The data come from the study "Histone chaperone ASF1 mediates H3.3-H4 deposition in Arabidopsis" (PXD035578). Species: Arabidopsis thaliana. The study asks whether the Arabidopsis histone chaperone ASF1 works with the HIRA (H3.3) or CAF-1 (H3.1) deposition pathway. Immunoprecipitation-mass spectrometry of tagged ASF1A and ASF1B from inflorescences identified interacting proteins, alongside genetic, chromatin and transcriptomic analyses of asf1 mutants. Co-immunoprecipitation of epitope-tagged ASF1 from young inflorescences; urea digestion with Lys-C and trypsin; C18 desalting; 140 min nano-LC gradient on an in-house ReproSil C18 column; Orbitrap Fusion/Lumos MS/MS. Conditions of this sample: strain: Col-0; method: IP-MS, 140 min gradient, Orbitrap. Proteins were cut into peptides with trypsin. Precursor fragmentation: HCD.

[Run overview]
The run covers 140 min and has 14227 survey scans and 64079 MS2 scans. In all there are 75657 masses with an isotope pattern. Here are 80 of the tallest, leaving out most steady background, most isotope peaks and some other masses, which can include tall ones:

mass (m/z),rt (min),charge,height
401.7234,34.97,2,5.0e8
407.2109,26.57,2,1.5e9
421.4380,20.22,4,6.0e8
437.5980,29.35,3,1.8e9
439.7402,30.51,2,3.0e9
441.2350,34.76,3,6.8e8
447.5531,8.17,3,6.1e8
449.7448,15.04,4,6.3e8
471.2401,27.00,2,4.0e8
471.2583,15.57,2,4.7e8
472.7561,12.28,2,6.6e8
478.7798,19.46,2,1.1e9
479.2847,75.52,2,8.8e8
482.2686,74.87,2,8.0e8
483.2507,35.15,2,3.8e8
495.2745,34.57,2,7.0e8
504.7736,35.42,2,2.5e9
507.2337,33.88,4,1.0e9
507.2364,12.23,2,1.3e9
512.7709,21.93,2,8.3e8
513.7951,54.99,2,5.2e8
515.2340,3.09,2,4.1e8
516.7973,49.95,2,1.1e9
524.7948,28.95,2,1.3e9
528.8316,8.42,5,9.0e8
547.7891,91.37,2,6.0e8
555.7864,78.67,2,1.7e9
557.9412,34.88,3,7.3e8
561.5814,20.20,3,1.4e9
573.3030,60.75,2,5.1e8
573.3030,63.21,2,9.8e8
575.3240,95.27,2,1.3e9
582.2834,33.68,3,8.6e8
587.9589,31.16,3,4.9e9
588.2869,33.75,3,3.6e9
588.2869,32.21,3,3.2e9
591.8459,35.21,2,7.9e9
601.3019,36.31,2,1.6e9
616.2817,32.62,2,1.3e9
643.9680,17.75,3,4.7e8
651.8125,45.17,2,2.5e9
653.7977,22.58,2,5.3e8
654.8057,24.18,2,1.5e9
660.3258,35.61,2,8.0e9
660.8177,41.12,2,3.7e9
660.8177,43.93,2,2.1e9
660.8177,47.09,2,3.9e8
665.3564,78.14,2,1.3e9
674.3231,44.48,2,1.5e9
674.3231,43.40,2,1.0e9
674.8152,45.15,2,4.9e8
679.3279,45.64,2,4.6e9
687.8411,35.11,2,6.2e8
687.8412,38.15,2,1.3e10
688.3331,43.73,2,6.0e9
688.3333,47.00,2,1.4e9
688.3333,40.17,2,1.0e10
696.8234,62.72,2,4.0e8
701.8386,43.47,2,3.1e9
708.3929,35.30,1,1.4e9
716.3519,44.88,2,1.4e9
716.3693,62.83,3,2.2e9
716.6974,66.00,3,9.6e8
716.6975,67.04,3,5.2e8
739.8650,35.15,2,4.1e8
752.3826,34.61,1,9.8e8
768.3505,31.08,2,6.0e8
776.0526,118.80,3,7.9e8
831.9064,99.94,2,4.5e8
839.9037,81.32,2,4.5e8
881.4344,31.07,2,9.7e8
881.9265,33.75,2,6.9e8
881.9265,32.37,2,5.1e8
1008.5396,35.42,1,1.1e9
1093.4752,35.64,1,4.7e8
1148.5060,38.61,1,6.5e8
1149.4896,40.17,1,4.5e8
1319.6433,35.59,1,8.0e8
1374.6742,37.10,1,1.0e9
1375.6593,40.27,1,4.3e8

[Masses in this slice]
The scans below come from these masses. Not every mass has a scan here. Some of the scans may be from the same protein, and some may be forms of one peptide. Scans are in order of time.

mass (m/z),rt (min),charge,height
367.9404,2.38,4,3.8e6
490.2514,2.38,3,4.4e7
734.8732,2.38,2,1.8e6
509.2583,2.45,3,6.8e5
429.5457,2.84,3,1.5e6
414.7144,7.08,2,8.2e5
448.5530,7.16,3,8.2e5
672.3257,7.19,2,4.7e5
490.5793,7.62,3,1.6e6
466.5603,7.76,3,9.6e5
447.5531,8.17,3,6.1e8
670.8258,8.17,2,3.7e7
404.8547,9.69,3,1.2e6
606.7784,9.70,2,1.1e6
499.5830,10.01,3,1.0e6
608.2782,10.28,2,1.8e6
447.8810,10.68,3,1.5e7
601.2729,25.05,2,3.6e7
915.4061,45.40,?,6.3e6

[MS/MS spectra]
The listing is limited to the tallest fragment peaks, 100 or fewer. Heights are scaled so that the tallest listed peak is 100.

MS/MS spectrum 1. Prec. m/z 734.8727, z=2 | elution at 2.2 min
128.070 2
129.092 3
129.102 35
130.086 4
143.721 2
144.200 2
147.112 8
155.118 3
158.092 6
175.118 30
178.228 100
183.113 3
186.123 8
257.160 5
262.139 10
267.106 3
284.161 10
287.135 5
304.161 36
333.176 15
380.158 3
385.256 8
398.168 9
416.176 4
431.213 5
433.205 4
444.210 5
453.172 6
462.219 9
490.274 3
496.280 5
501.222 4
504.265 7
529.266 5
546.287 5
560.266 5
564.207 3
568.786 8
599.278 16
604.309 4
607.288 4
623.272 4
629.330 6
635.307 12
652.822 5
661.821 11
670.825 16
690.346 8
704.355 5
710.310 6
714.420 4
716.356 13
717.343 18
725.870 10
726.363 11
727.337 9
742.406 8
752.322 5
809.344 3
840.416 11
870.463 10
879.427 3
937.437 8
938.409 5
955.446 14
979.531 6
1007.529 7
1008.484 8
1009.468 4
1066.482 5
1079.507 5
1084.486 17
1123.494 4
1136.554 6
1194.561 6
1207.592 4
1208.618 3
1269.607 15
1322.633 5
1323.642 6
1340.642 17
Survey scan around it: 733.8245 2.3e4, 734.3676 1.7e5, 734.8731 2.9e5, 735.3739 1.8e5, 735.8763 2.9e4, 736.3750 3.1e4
Sequence: KAGKEDIQHEADK
Conf.: very strong
Source protein: DEK domain-containing chromatin-associated protein 3 (DEK3, Q9SUA1)
Peak annotations:
- y1-H2O, 129.10
- y1-NH3, 130.09
- y1, 147.11
- b2-NH3, 183.11
- internal GK, 186.12
- b3, 257.16
- y2, 262.14
- internal HE, 267.11
- y3, 333.18
- b4, 385.26
- y4-H2O, 444.21
- internal HEAD, 453.17
- y4, 462.22
- b5-H2O, 496.28
- b9²⁺, 504.27
- b10-NH3²⁺, 560.27
- b10²⁺, 568.79
- y5, 599.28
- b11²⁺, 604.31
- b6, 629.33
- y11²⁺, 635.31
- b12-H2O²⁺, 652.82
- b12²⁺, 661.82
- y12²⁺, 670.83
- y6-NH3, 710.31
- prec-H2O²⁺, 725.87
- prec-NH3²⁺, 726.36
- y6, 727.34
- b7, 742.41
- y7, 840.42
- b8, 870.46
- y8-H2O, 937.44
- y8-NH3, 938.41
- y8, 955.45
- a9, 979.53
- b9, 1007.53
- y9-H2O, 1066.48
- y9, 1084.49
- b10, 1136.55
- y10-H2O, 1194.56
- b11, 1207.59
- y11, 1269.61
- b12, 1322.63
- b12 13C, 1323.64
- y12, 1340.64

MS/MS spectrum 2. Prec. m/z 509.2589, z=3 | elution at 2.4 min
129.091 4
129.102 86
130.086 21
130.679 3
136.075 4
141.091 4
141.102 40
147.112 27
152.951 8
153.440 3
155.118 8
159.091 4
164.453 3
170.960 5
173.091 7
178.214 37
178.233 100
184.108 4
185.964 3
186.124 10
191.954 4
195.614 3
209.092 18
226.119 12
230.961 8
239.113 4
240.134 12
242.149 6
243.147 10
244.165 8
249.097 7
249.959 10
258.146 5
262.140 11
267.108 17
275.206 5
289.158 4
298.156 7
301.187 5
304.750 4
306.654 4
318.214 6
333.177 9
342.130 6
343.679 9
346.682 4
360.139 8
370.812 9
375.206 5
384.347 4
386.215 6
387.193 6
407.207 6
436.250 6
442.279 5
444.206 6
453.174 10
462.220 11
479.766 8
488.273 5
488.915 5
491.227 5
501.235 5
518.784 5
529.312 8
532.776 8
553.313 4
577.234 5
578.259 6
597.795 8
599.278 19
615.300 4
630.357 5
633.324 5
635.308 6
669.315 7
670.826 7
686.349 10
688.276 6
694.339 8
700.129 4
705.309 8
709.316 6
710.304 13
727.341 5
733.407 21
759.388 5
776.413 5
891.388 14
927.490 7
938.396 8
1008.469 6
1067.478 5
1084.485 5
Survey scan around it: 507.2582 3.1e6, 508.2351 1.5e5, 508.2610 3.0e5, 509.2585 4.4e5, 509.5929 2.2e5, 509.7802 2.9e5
Against scan 1, this peptide measures about 57.02 Da heavier. The peaks in common include scan 1's y2, y3, y4, y5, y6, y9, y11²⁺ and y12²⁺. Shifted by that mass, divided by the ion's charge: scan 1's b4 to 442.28, b6 to 686.35, b8 to 927.49, b9²⁺ to 532.78.
Sequence: [+57.0215]-KAGKEDIQHEADK
Conf.: weak
Lower-ranked matches: K[+57.0215]AGKEDIQHEADK (very weak)
Positional isomers that this scan does not fully resolve.
Source protein: DEK domain-containing chromatin-associated protein 3 (DEK3, Q9SUA1)
Peak annotations, assuming the first:
- y1-H2O, 129.10
- y1-NH3, 130.09
- y1, 147.11
- b1, 186.12
- b2-NH3, 240.13
- y2, 262.14
- y3, 333.18
- b6²⁺, 343.68
- b4, 442.28
- y4-H2O, 444.21
- internal HEAD, 453.17
- y4, 462.22
- b9²⁺, 532.78
- b5-H2O, 553.31
- y10-H2O²⁺, 597.80
- y5, 599.28
- y11²⁺, 635.31
- b6-NH3, 669.32
- y12²⁺, 670.83
- b6, 686.35
- y6-NH3, 710.30
- y6, 727.34
- b8, 927.49
- y9, 1084.49

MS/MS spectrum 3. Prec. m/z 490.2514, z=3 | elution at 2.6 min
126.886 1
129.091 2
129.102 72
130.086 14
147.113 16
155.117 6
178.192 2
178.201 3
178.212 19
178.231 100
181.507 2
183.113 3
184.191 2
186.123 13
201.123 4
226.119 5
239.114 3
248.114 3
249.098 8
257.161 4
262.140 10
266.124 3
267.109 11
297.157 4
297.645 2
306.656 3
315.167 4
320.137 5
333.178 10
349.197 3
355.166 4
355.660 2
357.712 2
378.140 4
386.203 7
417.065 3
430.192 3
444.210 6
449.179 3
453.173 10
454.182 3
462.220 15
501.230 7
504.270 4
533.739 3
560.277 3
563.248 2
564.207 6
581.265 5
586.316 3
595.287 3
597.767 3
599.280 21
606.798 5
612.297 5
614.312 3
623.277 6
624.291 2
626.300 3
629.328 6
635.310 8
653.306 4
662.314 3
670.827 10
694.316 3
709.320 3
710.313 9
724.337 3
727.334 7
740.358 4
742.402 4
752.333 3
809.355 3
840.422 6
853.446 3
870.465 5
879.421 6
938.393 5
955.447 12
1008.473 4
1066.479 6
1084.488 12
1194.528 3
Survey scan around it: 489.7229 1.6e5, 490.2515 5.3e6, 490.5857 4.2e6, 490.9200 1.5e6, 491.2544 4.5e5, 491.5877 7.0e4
The same neutral mass as scan 1, at another charge and at about the same time. Shared peaks include that scan's y4, y5, y6, y7, y8, y9, y11²⁺ and y12²⁺.
Sequence: KAGKEDIQHEADK
Conf.: very strong
Source protein: DEK domain-containing chromatin-associated protein 3 (DEK3, Q9SUA1)
Peak annotations:
- y1-H2O, 129.10
- y1-NH3, 130.09
- y1, 147.11
- b2-NH3, 183.11
- b3, 257.16
- y2, 262.14
- b6-NH3²⁺, 306.66
- b6²⁺, 315.17
- y3, 333.18
- y6-H2O²⁺, 355.17
- y6-NH3²⁺, 355.66
- internal AGKE, 386.20
- internal GKED, 430.19
- y4-H2O, 444.21
- internal HEAD, 453.17
- y4, 462.22
- b9²⁺, 504.27
- y9-H2O²⁺, 533.74
- b10-NH3²⁺, 560.28
- y5-H2O, 581.27
- y5, 599.28
- y10²⁺, 606.80
- b6-NH3, 612.30
- y11-H2O²⁺, 626.30
- b6, 629.33
- y11²⁺, 635.31
- b12-NH3²⁺, 653.31
- y12-NH3²⁺, 662.31
- y12²⁺, 670.83
- y6-H2O, 709.32
- y6-NH3, 710.31
- y6, 727.33
- b7, 742.40
- y7, 840.42
- b8-NH3, 853.45
- b8, 870.47
- y8, 955.45
- y9-H2O, 1066.48
- y9, 1084.49

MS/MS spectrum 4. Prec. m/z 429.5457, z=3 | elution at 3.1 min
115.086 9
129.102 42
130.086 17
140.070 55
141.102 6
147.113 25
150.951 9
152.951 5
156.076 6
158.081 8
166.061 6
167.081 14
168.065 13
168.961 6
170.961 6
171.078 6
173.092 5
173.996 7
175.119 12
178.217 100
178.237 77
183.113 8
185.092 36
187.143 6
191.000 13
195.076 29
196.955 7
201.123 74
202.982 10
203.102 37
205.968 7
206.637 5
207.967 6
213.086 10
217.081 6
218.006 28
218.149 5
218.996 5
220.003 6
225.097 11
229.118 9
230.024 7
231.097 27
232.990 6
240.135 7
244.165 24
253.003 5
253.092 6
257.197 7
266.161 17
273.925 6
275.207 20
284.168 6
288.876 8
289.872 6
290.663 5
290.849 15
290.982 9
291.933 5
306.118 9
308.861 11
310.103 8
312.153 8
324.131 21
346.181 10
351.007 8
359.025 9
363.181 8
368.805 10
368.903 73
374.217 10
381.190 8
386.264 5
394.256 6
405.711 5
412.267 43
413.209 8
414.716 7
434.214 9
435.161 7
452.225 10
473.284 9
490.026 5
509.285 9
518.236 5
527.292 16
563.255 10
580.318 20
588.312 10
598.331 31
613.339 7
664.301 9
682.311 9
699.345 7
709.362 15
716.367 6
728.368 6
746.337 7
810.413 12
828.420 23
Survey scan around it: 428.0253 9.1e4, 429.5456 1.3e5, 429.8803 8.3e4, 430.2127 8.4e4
Sequence: ETDITEADHKK
Conf.: very strong
Source protein: DEK domain-containing chromatin-associated protein 3 (DEK3, Q9SUA1)
Peak annotations:
- y1-H2O, 129.10
- y1-NH3, 130.09
- y1, 147.11
- a2, 203.10
- y3²⁺, 206.64
- b2-H2O, 213.09
- b2, 231.10
- y2-H2O, 257.20
- y2, 275.21
- y5-H2O²⁺, 290.66
- internal ADH, 324.13
- internal DHK, 381.19
- y3-H2O, 394.26
- y7-H2O²⁺, 405.71
- y3, 412.27
- y7²⁺, 414.72
- internal ADHK, 452.23
- y4-H2O, 509.29
- y4, 527.29
- y5-H2O, 580.32
- y5, 598.33
- y6-H2O, 709.36
- y7-H2O, 810.41
- y7, 828.42

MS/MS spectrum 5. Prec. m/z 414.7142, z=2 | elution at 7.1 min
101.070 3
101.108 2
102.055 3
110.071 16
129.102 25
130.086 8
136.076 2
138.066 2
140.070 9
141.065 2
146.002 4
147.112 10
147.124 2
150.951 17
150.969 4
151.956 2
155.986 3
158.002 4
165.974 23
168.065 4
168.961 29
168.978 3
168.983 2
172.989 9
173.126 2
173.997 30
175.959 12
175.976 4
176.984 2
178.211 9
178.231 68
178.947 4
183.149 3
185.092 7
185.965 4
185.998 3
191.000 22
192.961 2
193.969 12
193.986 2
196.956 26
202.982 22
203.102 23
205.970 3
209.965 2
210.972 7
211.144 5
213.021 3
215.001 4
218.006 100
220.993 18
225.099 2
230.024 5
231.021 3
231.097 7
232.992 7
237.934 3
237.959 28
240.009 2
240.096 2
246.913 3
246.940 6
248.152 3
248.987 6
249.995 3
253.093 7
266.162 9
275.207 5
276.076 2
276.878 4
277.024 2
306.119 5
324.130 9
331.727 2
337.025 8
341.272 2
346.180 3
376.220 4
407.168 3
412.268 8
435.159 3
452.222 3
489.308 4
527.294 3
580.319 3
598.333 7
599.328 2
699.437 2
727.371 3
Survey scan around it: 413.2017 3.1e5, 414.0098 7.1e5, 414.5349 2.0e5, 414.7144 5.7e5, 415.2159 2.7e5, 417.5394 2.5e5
Compared with scan 4, this peptide measures about 458.20 Da lighter. The peaks in common include scan 4's y1, y2, y3, y4 and y5.
Sequence: TEADHKK
Conf.: strong
Source protein: DEK domain-containing chromatin-associated protein 3 (DEK3, Q9SUA1)
Peak annotations:
- immonium K, 101.11
- immonium E, 102.06
- immonium H, 110.07
- y1-H2O, 129.10
- y1-NH3, 130.09
- y1, 147.11
- a2, 203.10
- b2, 231.10
- y2, 275.21
- y3, 412.27
- y4, 527.29
- y5-H2O, 580.32
- y5, 598.33
- y6, 727.37

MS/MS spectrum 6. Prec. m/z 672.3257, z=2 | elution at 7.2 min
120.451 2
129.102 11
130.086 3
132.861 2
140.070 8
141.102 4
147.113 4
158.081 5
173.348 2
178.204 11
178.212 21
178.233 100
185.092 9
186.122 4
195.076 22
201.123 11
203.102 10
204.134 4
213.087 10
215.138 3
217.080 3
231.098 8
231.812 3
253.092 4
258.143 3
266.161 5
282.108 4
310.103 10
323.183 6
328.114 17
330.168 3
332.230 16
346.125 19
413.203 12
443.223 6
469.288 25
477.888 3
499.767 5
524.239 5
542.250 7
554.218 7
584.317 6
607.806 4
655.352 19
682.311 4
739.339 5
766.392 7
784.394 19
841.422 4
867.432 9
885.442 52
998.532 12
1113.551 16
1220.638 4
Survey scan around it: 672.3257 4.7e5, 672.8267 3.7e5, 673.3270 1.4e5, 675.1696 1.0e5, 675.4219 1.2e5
Relative to scan 4, the neutral mass is about 57.02 Da heavier. The peaks in common include scan 4's b2 and y1. Moved by the same mass: scan 4's y2 to 332.23, y3 to 469.29, y4 to 584.32, y5 to 655.35, y7 to 885.44.
Sequence: ETDITEADHK[+57.0215]K
Conf.: moderate
Source protein: DEK domain-containing chromatin-associated protein 3 (DEK3, Q9SUA1), if the peptide is right
Peak annotations:
- y1-H2O, 129.10
- y1-NH3, 130.09
- y1, 147.11
- a2, 203.10
- b2-H2O, 213.09
- internal IT, 215.14
- internal TD, 217.08
- b2, 231.10
- internal DH, 253.09
- internal HK[+57.0215], 323.18
- b3-H2O, 328.11
- internal TDI, 330.17
- y2, 332.23
- b3, 346.13
- y7²⁺, 443.22
- y3, 469.29
- y8²⁺, 499.77
- b5-H2O, 542.25
- y4, 584.32
- y10²⁺, 607.81
- y5, 655.35
- y6-H2O, 766.39
- y6, 784.39
- y7-H2O, 867.43
- y7, 885.44
- y8, 998.53
- y9, 1113.55

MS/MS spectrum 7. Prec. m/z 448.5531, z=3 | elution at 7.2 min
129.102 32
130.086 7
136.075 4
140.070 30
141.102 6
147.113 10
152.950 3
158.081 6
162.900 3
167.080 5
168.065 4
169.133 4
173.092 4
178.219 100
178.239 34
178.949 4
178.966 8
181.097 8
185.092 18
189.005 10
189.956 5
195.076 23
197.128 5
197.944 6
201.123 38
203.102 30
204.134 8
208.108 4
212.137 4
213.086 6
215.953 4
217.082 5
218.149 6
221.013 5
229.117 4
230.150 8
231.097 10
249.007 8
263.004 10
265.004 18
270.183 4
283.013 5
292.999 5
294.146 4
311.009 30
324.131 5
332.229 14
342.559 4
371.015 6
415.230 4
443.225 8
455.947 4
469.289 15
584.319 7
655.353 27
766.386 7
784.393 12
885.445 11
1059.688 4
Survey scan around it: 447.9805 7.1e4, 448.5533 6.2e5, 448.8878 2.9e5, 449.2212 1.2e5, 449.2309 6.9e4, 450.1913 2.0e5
Compared with scan 4, the neutral mass is about 57.02 Da heavier. Shared peaks include scan 4's b2 and y1. Moved by the same mass: scan 4's y2 to 332.23, y3 to 469.29, y4 to 584.32, y5 to 655.35, y7 to 885.45.
Sequence: ETDITEADHK[+57.0215]K
Conf.: moderate
Source protein: DEK domain-containing chromatin-associated protein 3 (DEK3, Q9SUA1), if the peptide is right
Peak annotations:
- y1-H2O, 129.10
- y1-NH3, 130.09
- y1, 147.11
- a2, 203.10
- b2-H2O, 213.09
- b2, 231.10
- internal ADH, 324.13
- y2, 332.23
- y7²⁺, 443.23
- y3, 469.29
- y4, 584.32
- y5, 655.35
- y6-H2O, 766.39
- y6, 784.39
- y7, 885.45

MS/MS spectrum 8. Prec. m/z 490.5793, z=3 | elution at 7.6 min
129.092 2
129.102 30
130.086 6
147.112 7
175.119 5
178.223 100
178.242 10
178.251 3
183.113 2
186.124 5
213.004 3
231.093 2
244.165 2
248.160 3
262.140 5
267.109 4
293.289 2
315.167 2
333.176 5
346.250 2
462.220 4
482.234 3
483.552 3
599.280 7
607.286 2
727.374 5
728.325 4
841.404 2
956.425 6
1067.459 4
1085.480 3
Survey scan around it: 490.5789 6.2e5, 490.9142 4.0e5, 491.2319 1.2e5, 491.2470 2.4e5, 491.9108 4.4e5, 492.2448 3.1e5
Relative to scan 3, this peptide measures about 0.98 Da heavier. The peaks in common include scan 3's b6²⁺, y1, y2, y3, y4 and y5. Shifted by that mass, divided by the ion's charge: scan 3's y6 to 728.33, y7 to 841.40, y8 to 956.43, y9 to 1085.48, y10²⁺ to 607.29.
Sequence: KAGKEDIQ[+0.9840]HEADK
Conf.: very strong
Source protein: DEK domain-containing chromatin-associated protein 3 (DEK3, Q9SUA1)
Peak annotations:
- y1-H2O, 129.10
- y1-NH3, 130.09
- y1, 147.11
- b2-NH3, 183.11
- y2, 262.14
- b6²⁺, 315.17
- y3, 333.18
- y4, 462.22
- y5, 599.28
- y10²⁺, 607.29
- y6, 728.33
- y7, 841.40
- y8, 956.43
- y9-H2O, 1067.46
- y9, 1085.48

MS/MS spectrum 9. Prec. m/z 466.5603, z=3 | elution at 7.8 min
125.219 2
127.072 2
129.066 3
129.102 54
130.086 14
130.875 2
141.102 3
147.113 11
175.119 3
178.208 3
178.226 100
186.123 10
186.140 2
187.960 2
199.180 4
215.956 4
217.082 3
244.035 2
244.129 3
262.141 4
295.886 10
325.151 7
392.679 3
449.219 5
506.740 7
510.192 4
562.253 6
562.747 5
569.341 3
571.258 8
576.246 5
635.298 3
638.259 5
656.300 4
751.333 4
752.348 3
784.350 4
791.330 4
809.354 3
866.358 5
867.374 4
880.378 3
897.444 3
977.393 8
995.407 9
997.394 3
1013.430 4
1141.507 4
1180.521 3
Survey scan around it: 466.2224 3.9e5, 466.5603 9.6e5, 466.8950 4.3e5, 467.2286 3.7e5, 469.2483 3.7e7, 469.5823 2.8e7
Compared with scan 1, this peptide measures about 71.07 Da lighter. The peaks in common include scan 1's y1 and y2. Moved by the same mass, divided by the ion's charge: scan 1's y12²⁺ to 635.30 (y10²⁺ here).
Sequence: AGKEDIQH[+57.0215]EADK
Conf.: moderate
Lower-ranked matches: AGKEDIQHE[+57.0215]ADK (very weak)
Positional isomers that this scan does not fully resolve.
Source protein: DEK domain-containing chromatin-associated protein 3 (DEK3, Q9SUA1), if the peptide is right
Peak annotations, assuming the first:
- b2, 129.07
- y1-H2O, 129.10
- y1-NH3, 130.09
- y1, 147.11
- y2-H2O, 244.13
- y2, 262.14
- y6²⁺, 392.68
- y7²⁺, 449.22
- y8²⁺, 506.74
- internal H[+57.0215]EAD, 510.19
- y9-H2O²⁺, 562.25
- y9-NH3²⁺, 562.75
- y9²⁺, 571.26
- y10²⁺, 635.30
- y5, 656.30
- y6, 784.35
- y7, 897.44
- y9, 1141.51

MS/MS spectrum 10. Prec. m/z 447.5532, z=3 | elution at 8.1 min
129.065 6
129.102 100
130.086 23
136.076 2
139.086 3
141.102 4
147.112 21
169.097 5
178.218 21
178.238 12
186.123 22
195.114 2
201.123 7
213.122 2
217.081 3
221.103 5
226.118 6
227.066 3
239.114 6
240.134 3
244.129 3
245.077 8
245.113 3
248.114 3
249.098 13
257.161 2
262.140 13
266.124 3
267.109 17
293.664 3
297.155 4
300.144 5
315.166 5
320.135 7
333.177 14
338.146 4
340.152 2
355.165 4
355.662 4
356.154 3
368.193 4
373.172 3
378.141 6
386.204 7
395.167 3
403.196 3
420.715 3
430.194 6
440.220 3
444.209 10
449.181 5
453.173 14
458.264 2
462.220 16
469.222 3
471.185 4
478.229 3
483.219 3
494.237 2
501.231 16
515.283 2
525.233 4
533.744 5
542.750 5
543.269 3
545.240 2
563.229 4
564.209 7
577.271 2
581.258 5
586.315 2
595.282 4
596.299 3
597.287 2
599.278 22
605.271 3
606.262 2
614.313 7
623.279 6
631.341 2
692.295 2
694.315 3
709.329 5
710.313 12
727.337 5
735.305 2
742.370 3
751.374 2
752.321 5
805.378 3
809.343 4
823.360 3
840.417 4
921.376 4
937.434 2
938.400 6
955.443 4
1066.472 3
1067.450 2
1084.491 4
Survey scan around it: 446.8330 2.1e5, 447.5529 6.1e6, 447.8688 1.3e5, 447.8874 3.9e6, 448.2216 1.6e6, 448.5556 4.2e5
Compared with scan 1, the neutral mass is about 128.09 Da lighter. The peaks in common include that scan's y2, y3, y4, y5, y6, y7, y8 and y9. Moved by the same mass: that scan's b3 to 129.07 (b2 here), b4 to 257.16 (b3 here), b6 to 501.23 (b5 here), b7 to 614.31 (b6 here), b8 to 742.37 (b7 here).
Sequence: AGKEDIQHEADK
Conf.: very strong
Source protein: DEK domain-containing chromatin-associated protein 3 (DEK3, Q9SUA1)
Peak annotations:
- b2, 129.07
- y1-H2O, 129.10
- y1-NH3, 130.09
- y1, 147.11
- b3-NH3, 240.13
- y2-H2O, 244.13
- y2-NH3, 245.11
- b3, 257.16
- y2, 262.14
- y5²⁺, 300.14
- y3-H2O, 315.17
- internal HEA-H2O, 320.14
- y3, 333.18
- internal HEA, 338.15
- y6-H2O²⁺, 355.17
- y6-NH3²⁺, 355.66
- b4-H2O, 368.19
- internal KED, 373.17
- b4, 386.20
- internal QHE, 395.17
- y7²⁺, 420.72
- internal GKED, 430.19
- b8²⁺, 440.22
- y4-H2O, 444.21
- internal HEAD, 453.17
- y4, 462.22
- y8-H2O²⁺, 469.22
- y8²⁺, 478.23
- b5-H2O, 483.22
- internal DIQH, 494.24
- b5, 501.23
- y9-H2O²⁺, 533.74
- y9²⁺, 542.75
- b6-H2O, 596.30
- b6-NH3, 597.29
- y5, 599.28
- b6, 614.31
- y6-H2O, 709.33
- y6-NH3, 710.31
- y6, 727.34
- b7, 742.37
- y7, 840.42
- y8-H2O, 937.43
- y8, 955.44
- y9-H2O, 1066.47
- y9, 1084.49

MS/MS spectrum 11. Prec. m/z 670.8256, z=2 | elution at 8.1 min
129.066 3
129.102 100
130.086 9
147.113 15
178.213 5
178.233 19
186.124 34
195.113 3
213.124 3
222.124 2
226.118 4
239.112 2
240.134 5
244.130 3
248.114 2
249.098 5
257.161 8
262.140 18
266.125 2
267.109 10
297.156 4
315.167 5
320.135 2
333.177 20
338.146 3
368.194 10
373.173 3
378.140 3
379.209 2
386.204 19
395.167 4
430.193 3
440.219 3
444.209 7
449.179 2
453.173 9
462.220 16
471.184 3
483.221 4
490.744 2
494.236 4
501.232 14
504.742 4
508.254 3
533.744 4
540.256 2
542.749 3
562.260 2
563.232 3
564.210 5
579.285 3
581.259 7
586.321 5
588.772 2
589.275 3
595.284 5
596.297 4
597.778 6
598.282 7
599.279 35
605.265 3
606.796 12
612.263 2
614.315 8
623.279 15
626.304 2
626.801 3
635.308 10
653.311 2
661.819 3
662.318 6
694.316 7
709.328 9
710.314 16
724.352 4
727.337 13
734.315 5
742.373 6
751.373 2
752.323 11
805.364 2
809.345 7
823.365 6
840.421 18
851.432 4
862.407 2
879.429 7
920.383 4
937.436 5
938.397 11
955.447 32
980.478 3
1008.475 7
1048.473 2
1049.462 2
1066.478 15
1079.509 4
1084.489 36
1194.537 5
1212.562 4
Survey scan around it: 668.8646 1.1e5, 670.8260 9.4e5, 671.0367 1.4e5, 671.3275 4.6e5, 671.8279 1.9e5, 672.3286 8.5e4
Same neutral mass as scan 10, at another charge and at about the same time. Shared peaks include scan 10's y3, y4, y5, y6, y7, y8, y9 and y9²⁺.
Sequence: AGKEDIQHEADK
Conf.: very strong
Source protein: DEK domain-containing chromatin-associated protein 3 (DEK3, Q9SUA1)
Peak annotations:
- b2, 129.07
- y1-H2O, 129.10
- y1-NH3, 130.09
- y1, 147.11
- internal GK, 186.12
- internal HE-CO, 239.11
- b3-NH3, 240.13
- y2-H2O, 244.13
- internal HE-H2O, 249.10
- b3, 257.16
- y2, 262.14
- internal QH, 266.13
- internal HE, 267.11
- y3-H2O, 315.17
- internal HEA-H2O, 320.14
- y3, 333.18
- internal HEA, 338.15
- b4-H2O, 368.19
- internal KED, 373.17
- internal IQH, 379.21
- b4, 386.20
- internal QHE, 395.17
- internal GKED, 430.19
- b8²⁺, 440.22
- y4-H2O, 444.21
- internal HEAD, 453.17
- y4, 462.22
- b5-H2O, 483.22
- internal DIQH, 494.24
- b5, 501.23
- b9²⁺, 504.74
- internal IQHE, 508.25
- y9-H2O²⁺, 533.74
- b10²⁺, 540.26
- y9²⁺, 542.75
- a6, 586.32
- b11-H2O²⁺, 588.77
- b11-H2O²⁺ 13C, 589.28
- b11²⁺, 597.78
- y10-NH3²⁺, 598.28
- y5, 599.28
- y10²⁺, 606.80
- b6, 614.32
- y11-H2O²⁺, 626.30
- y11-H2O²⁺ 13C, 626.80
- y11²⁺, 635.31
- prec-H2O²⁺, 661.82
- prec-NH3²⁺, 662.32
- y6-H2O, 709.33
- y6-NH3, 710.31
- y6, 727.34
- b7, 742.37
- y7, 840.42
- a8, 851.43
- b8-NH3, 862.41
- b8, 879.43
- y8-H2O, 937.44
- y8, 955.45
- a9, 980.48
- b9, 1008.48
- y9-H2O, 1066.48
- b10, 1079.51
- y9, 1084.49
- b11, 1194.54

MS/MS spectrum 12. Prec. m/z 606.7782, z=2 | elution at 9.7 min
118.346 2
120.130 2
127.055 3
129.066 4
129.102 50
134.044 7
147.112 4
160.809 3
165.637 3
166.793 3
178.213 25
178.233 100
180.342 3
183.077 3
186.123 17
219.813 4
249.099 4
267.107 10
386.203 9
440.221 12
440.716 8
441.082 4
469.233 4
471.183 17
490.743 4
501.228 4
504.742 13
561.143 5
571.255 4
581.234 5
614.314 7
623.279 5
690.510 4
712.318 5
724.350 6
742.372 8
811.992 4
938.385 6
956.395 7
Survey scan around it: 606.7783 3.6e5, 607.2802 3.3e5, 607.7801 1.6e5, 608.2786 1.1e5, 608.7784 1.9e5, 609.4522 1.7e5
Against scan 11, the neutral mass is about 128.09 Da lighter. Shared peaks include that scan's b2, b4, b5, b6, b7, b8²⁺ and b9²⁺. Shifted by that mass, divided by the ion's charge: that scan's y2 to 134.04 (y1 here), y5 to 471.18 (y4 here), y7 to 712.32 (y6 here), y9 to 956.40 (y8 here), y11²⁺ to 571.26 (y10²⁺ here).
Sequence: AGKEDIQHEAD
Conf.: very strong
Source protein: DEK domain-containing chromatin-associated protein 3 (DEK3, Q9SUA1)
Peak annotations:
- b2, 129.07
- y1, 134.04
- b4, 386.20
- b8²⁺, 440.22
- y4, 471.18
- b5, 501.23
- b9²⁺, 504.74
- y10²⁺, 571.26
- y5-H2O, 581.23
- b6, 614.31
- y6, 712.32
- b7, 742.37
- y8-H2O, 938.39
- y8, 956.40

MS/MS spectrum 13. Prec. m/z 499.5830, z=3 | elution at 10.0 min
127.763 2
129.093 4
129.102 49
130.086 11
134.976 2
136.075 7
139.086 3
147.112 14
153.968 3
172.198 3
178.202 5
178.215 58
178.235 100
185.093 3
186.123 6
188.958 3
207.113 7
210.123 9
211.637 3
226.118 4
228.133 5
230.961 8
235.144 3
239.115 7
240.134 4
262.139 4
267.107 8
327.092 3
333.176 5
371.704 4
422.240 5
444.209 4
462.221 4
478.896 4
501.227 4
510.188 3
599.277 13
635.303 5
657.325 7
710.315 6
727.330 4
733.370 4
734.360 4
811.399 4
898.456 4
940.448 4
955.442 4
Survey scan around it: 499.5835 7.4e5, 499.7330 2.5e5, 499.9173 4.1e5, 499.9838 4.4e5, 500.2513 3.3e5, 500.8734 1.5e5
Against scan 3, the neutral mass is about 27.99 Da heavier. Recurring here: scan 3's y1, y2, y3, y4, y5, y6, y8 and y11²⁺. Moved by the same mass: scan 3's b6 to 657.33, b8 to 898.46.
Sequence: [+27.9949]-KAGKEDIQHEADK
Conf.: moderate
Lower-ranked matches: K[+27.9949]AGKEDIQHEADK (very weak)
Positional isomers that this scan does not fully resolve.
Source protein: DEK domain-containing chromatin-associated protein 3 (DEK3, Q9SUA1)
Peak annotations, assuming the first:
- a1, 129.10
- y1-NH3, 130.09
- y1, 147.11
- b2-H2O, 210.12
- b2, 228.13
- y2, 262.14
- y3, 333.18
- y4-H2O, 444.21
- y4, 462.22
- y5, 599.28
- y11²⁺, 635.30
- b6, 657.33
- y6-NH3, 710.32
- y6, 727.33
- b8, 898.46
- y8, 955.44

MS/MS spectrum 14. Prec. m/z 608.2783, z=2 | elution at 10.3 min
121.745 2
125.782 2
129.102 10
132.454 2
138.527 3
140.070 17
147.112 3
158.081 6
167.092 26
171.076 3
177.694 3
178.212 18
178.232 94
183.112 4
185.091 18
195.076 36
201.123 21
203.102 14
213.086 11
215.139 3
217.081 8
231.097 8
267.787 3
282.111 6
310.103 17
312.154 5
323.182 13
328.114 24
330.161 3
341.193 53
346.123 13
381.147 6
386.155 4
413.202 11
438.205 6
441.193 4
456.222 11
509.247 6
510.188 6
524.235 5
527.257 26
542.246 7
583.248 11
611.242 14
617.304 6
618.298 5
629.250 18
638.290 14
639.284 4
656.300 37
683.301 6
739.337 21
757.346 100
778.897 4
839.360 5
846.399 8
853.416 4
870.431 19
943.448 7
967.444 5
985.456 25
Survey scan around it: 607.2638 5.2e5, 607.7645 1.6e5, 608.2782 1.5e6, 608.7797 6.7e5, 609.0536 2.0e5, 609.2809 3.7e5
Relative to scan 4, the neutral mass is about 71.07 Da lighter. Shared peaks include that scan's b2 and y1. Moved by the same mass: that scan's y3 to 341.19 (y2 here), y4 to 456.22 (y3 here), y5 to 527.26 (y4 here), y7 to 757.35 (y6 here).
Sequence: ETDITEADH[+57.0215]K
Conf.: moderate
Source protein: DEK domain-containing chromatin-associated protein 3 (DEK3, Q9SUA1), if the peptide is right
Peak annotations:
- y1-H2O, 129.10
- y1, 147.11
- a2, 203.10
- b2-H2O, 213.09
- internal IT, 215.14
- internal TD, 217.08
- b2, 231.10
- y2-H2O, 323.18
- b3-H2O, 328.11
- y2, 341.19
- b3, 346.12
- y3-H2O, 438.21
- b4-H2O, 441.19
- y3, 456.22
- y4-H2O, 509.25
- y4, 527.26
- b5-H2O, 542.25
- y5-H2O, 638.29
- y5, 656.30
- y6-H2O, 739.34
- y6, 757.35
- y7, 870.43
- y8-H2O, 967.44
- y8, 985.46

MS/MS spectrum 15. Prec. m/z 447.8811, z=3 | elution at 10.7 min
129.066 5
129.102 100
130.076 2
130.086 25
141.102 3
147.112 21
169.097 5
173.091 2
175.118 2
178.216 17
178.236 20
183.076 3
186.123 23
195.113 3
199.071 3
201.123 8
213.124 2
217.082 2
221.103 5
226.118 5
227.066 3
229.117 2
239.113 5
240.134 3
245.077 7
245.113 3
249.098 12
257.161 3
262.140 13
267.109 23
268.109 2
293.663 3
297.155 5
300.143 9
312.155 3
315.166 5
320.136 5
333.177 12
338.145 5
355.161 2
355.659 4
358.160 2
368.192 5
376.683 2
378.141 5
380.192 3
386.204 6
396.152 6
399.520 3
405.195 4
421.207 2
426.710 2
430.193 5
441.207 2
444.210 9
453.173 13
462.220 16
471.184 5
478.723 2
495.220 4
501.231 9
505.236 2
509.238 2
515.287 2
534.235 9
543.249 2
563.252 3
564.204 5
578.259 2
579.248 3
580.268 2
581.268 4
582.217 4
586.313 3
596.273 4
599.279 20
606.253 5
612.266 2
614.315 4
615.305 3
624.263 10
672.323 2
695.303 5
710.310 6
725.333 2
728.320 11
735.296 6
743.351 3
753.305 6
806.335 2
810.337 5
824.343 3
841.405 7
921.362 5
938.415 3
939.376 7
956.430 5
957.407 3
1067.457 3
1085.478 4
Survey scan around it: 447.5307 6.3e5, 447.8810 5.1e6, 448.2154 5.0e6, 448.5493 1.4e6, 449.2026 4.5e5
Against scan 10, this peptide measures about 0.98 Da heavier. Recurring here: scan 10's b5, b6, y1, y2, y3, y4, y5 and y5²⁺. Shifted by that mass, divided by the ion's charge: scan 10's b7 to 743.35, y6 to 728.32, y7 to 841.41, y7²⁺ to 421.21, y8 to 956.43.
Sequence: AGKEDIQ[+0.9840]HEADK
Conf.: very strong
Source protein: DEK domain-containing chromatin-associated protein 3 (DEK3, Q9SUA1)
Peak annotations:
- b2, 129.07
- y1-H2O, 129.10
- y1-NH3, 130.09
- y1, 147.11
- b3-NH3, 240.13
- y2-NH3, 245.11
- b3, 257.16
- y2, 262.14
- y5²⁺, 300.14
- y3-H2O, 315.17
- internal HEA-H2O, 320.14
- y3, 333.18
- internal HEA, 338.15
- y6-H2O²⁺, 355.66
- internal EDI, 358.16
- b4-H2O, 368.19
- internal Q[+0.9840]HE-H2O, 378.14
- internal IQ[+0.9840]H, 380.19
- b4, 386.20
- internal Q[+0.9840]HE, 396.15
- y10³⁺, 405.20
- y7²⁺, 421.21
- internal GKED, 430.19
- y4-H2O, 444.21
- internal HEAD, 453.17
- y4, 462.22
- y8²⁺, 478.72
- internal DIQ[+0.9840]H, 495.22
- b5, 501.23
- b9²⁺, 505.24
- internal IQ[+0.9840]HE, 509.24
- y9-H2O²⁺, 534.24
- y5-H2O, 581.27
- y5, 599.28
- b6, 614.32
- y6-H2O, 710.31
- y6, 728.32
- b7, 743.35
- y7, 841.41
- y8-H2O, 938.42
- y8, 956.43
- y9-H2O, 1067.46
- y9, 1085.48

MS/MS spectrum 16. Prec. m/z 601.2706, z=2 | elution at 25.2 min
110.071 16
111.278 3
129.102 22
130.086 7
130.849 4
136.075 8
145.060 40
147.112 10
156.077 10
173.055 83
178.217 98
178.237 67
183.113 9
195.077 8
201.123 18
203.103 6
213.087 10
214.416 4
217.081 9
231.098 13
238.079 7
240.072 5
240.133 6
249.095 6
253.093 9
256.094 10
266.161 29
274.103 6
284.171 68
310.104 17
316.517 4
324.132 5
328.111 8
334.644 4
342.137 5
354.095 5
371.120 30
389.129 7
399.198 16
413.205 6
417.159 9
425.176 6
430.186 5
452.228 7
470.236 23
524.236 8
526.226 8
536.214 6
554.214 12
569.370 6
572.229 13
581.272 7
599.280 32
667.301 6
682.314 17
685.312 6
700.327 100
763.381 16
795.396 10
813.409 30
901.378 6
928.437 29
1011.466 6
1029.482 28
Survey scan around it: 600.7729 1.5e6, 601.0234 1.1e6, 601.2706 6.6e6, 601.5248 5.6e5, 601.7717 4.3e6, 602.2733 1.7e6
Sequence: [+43.0058]-ETDITEADHK
Conf.: strong
Source protein: DEK domain-containing chromatin-associated protein 3 (DEK3, Q9SUA1)
Peak annotations:
- immonium H, 110.07
- y1-H2O, 129.10
- y1-NH3, 130.09
- a1, 145.06
- y1, 147.11
- b1, 173.06
- internal TE-CO, 203.10
- internal TE-H2O, 213.09
- internal TD, 217.08
- internal TE, 231.10
- internal DH, 253.09
- b2-H2O, 256.09
- y2-H2O, 266.16
- b2, 274.10
- y2, 284.17
- internal ADH, 324.13
- b3-H2O, 371.12
- b3, 389.13
- y3, 399.20
- internal TEAD, 417.16
- y4-H2O, 452.23
- y4, 470.24
- y5-H2O, 581.27
- y5, 599.28
- y6-H2O, 682.31
- y6, 700.33
- y7-H2O, 795.40
- y7, 813.41
- y8, 928.44
- y9-H2O, 1011.47
- y9, 1029.48

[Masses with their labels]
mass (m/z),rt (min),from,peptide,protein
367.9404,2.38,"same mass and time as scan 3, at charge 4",KAGKEDIQHEADK,DEK3
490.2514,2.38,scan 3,KAGKEDIQHEADK,DEK3
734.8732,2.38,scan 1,KAGKEDIQHEADK,DEK3
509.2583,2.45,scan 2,[+57.0215]-KAGKEDIQHEADK (site uncertain),DEK3
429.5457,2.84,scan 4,ETDITEADHKK,DEK3
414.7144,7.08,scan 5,TEADHKK,DEK3
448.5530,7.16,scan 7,ETDITEADHK[+57.0215]K (uncertain),"DEK3, if the peptide is right"
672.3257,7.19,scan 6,ETDITEADHK[+57.0215]K (uncertain),"DEK3, if the peptide is right"
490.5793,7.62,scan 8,KAGKEDIQ[+0.9840]HEADK,DEK3
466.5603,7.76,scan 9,AGKEDIQH[+57.0215]EADK (uncertain),"DEK3, if the peptide is right"
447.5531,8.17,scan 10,AGKEDIQHEADK,DEK3
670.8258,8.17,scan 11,AGKEDIQHEADK,DEK3
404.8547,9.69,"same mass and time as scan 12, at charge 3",AGKEDIQHEAD,DEK3
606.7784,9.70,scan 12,AGKEDIQHEAD,DEK3
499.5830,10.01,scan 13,[+27.9949]-KAGKEDIQHEADK (site uncertain),DEK3
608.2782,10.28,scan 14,ETDITEADH[+57.0215]K (uncertain),"DEK3, if the peptide is right"
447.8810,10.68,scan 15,AGKEDIQ[+0.9840]HEADK,DEK3
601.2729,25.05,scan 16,[+43.0058]-ETDITEADHK,DEK3
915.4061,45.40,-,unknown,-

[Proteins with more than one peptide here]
- Scans 1, 2, 3, 4, 5, 8, 10, 11, 12, 13, 15 and 16: 6 peptides of DEK domain-containing chromatin-associated protein 3 (DEK3, Q9SUA1). These scans cover residues 147-169 of its 763 residues. Scans 6, 7, 9 and 14 may belong here too.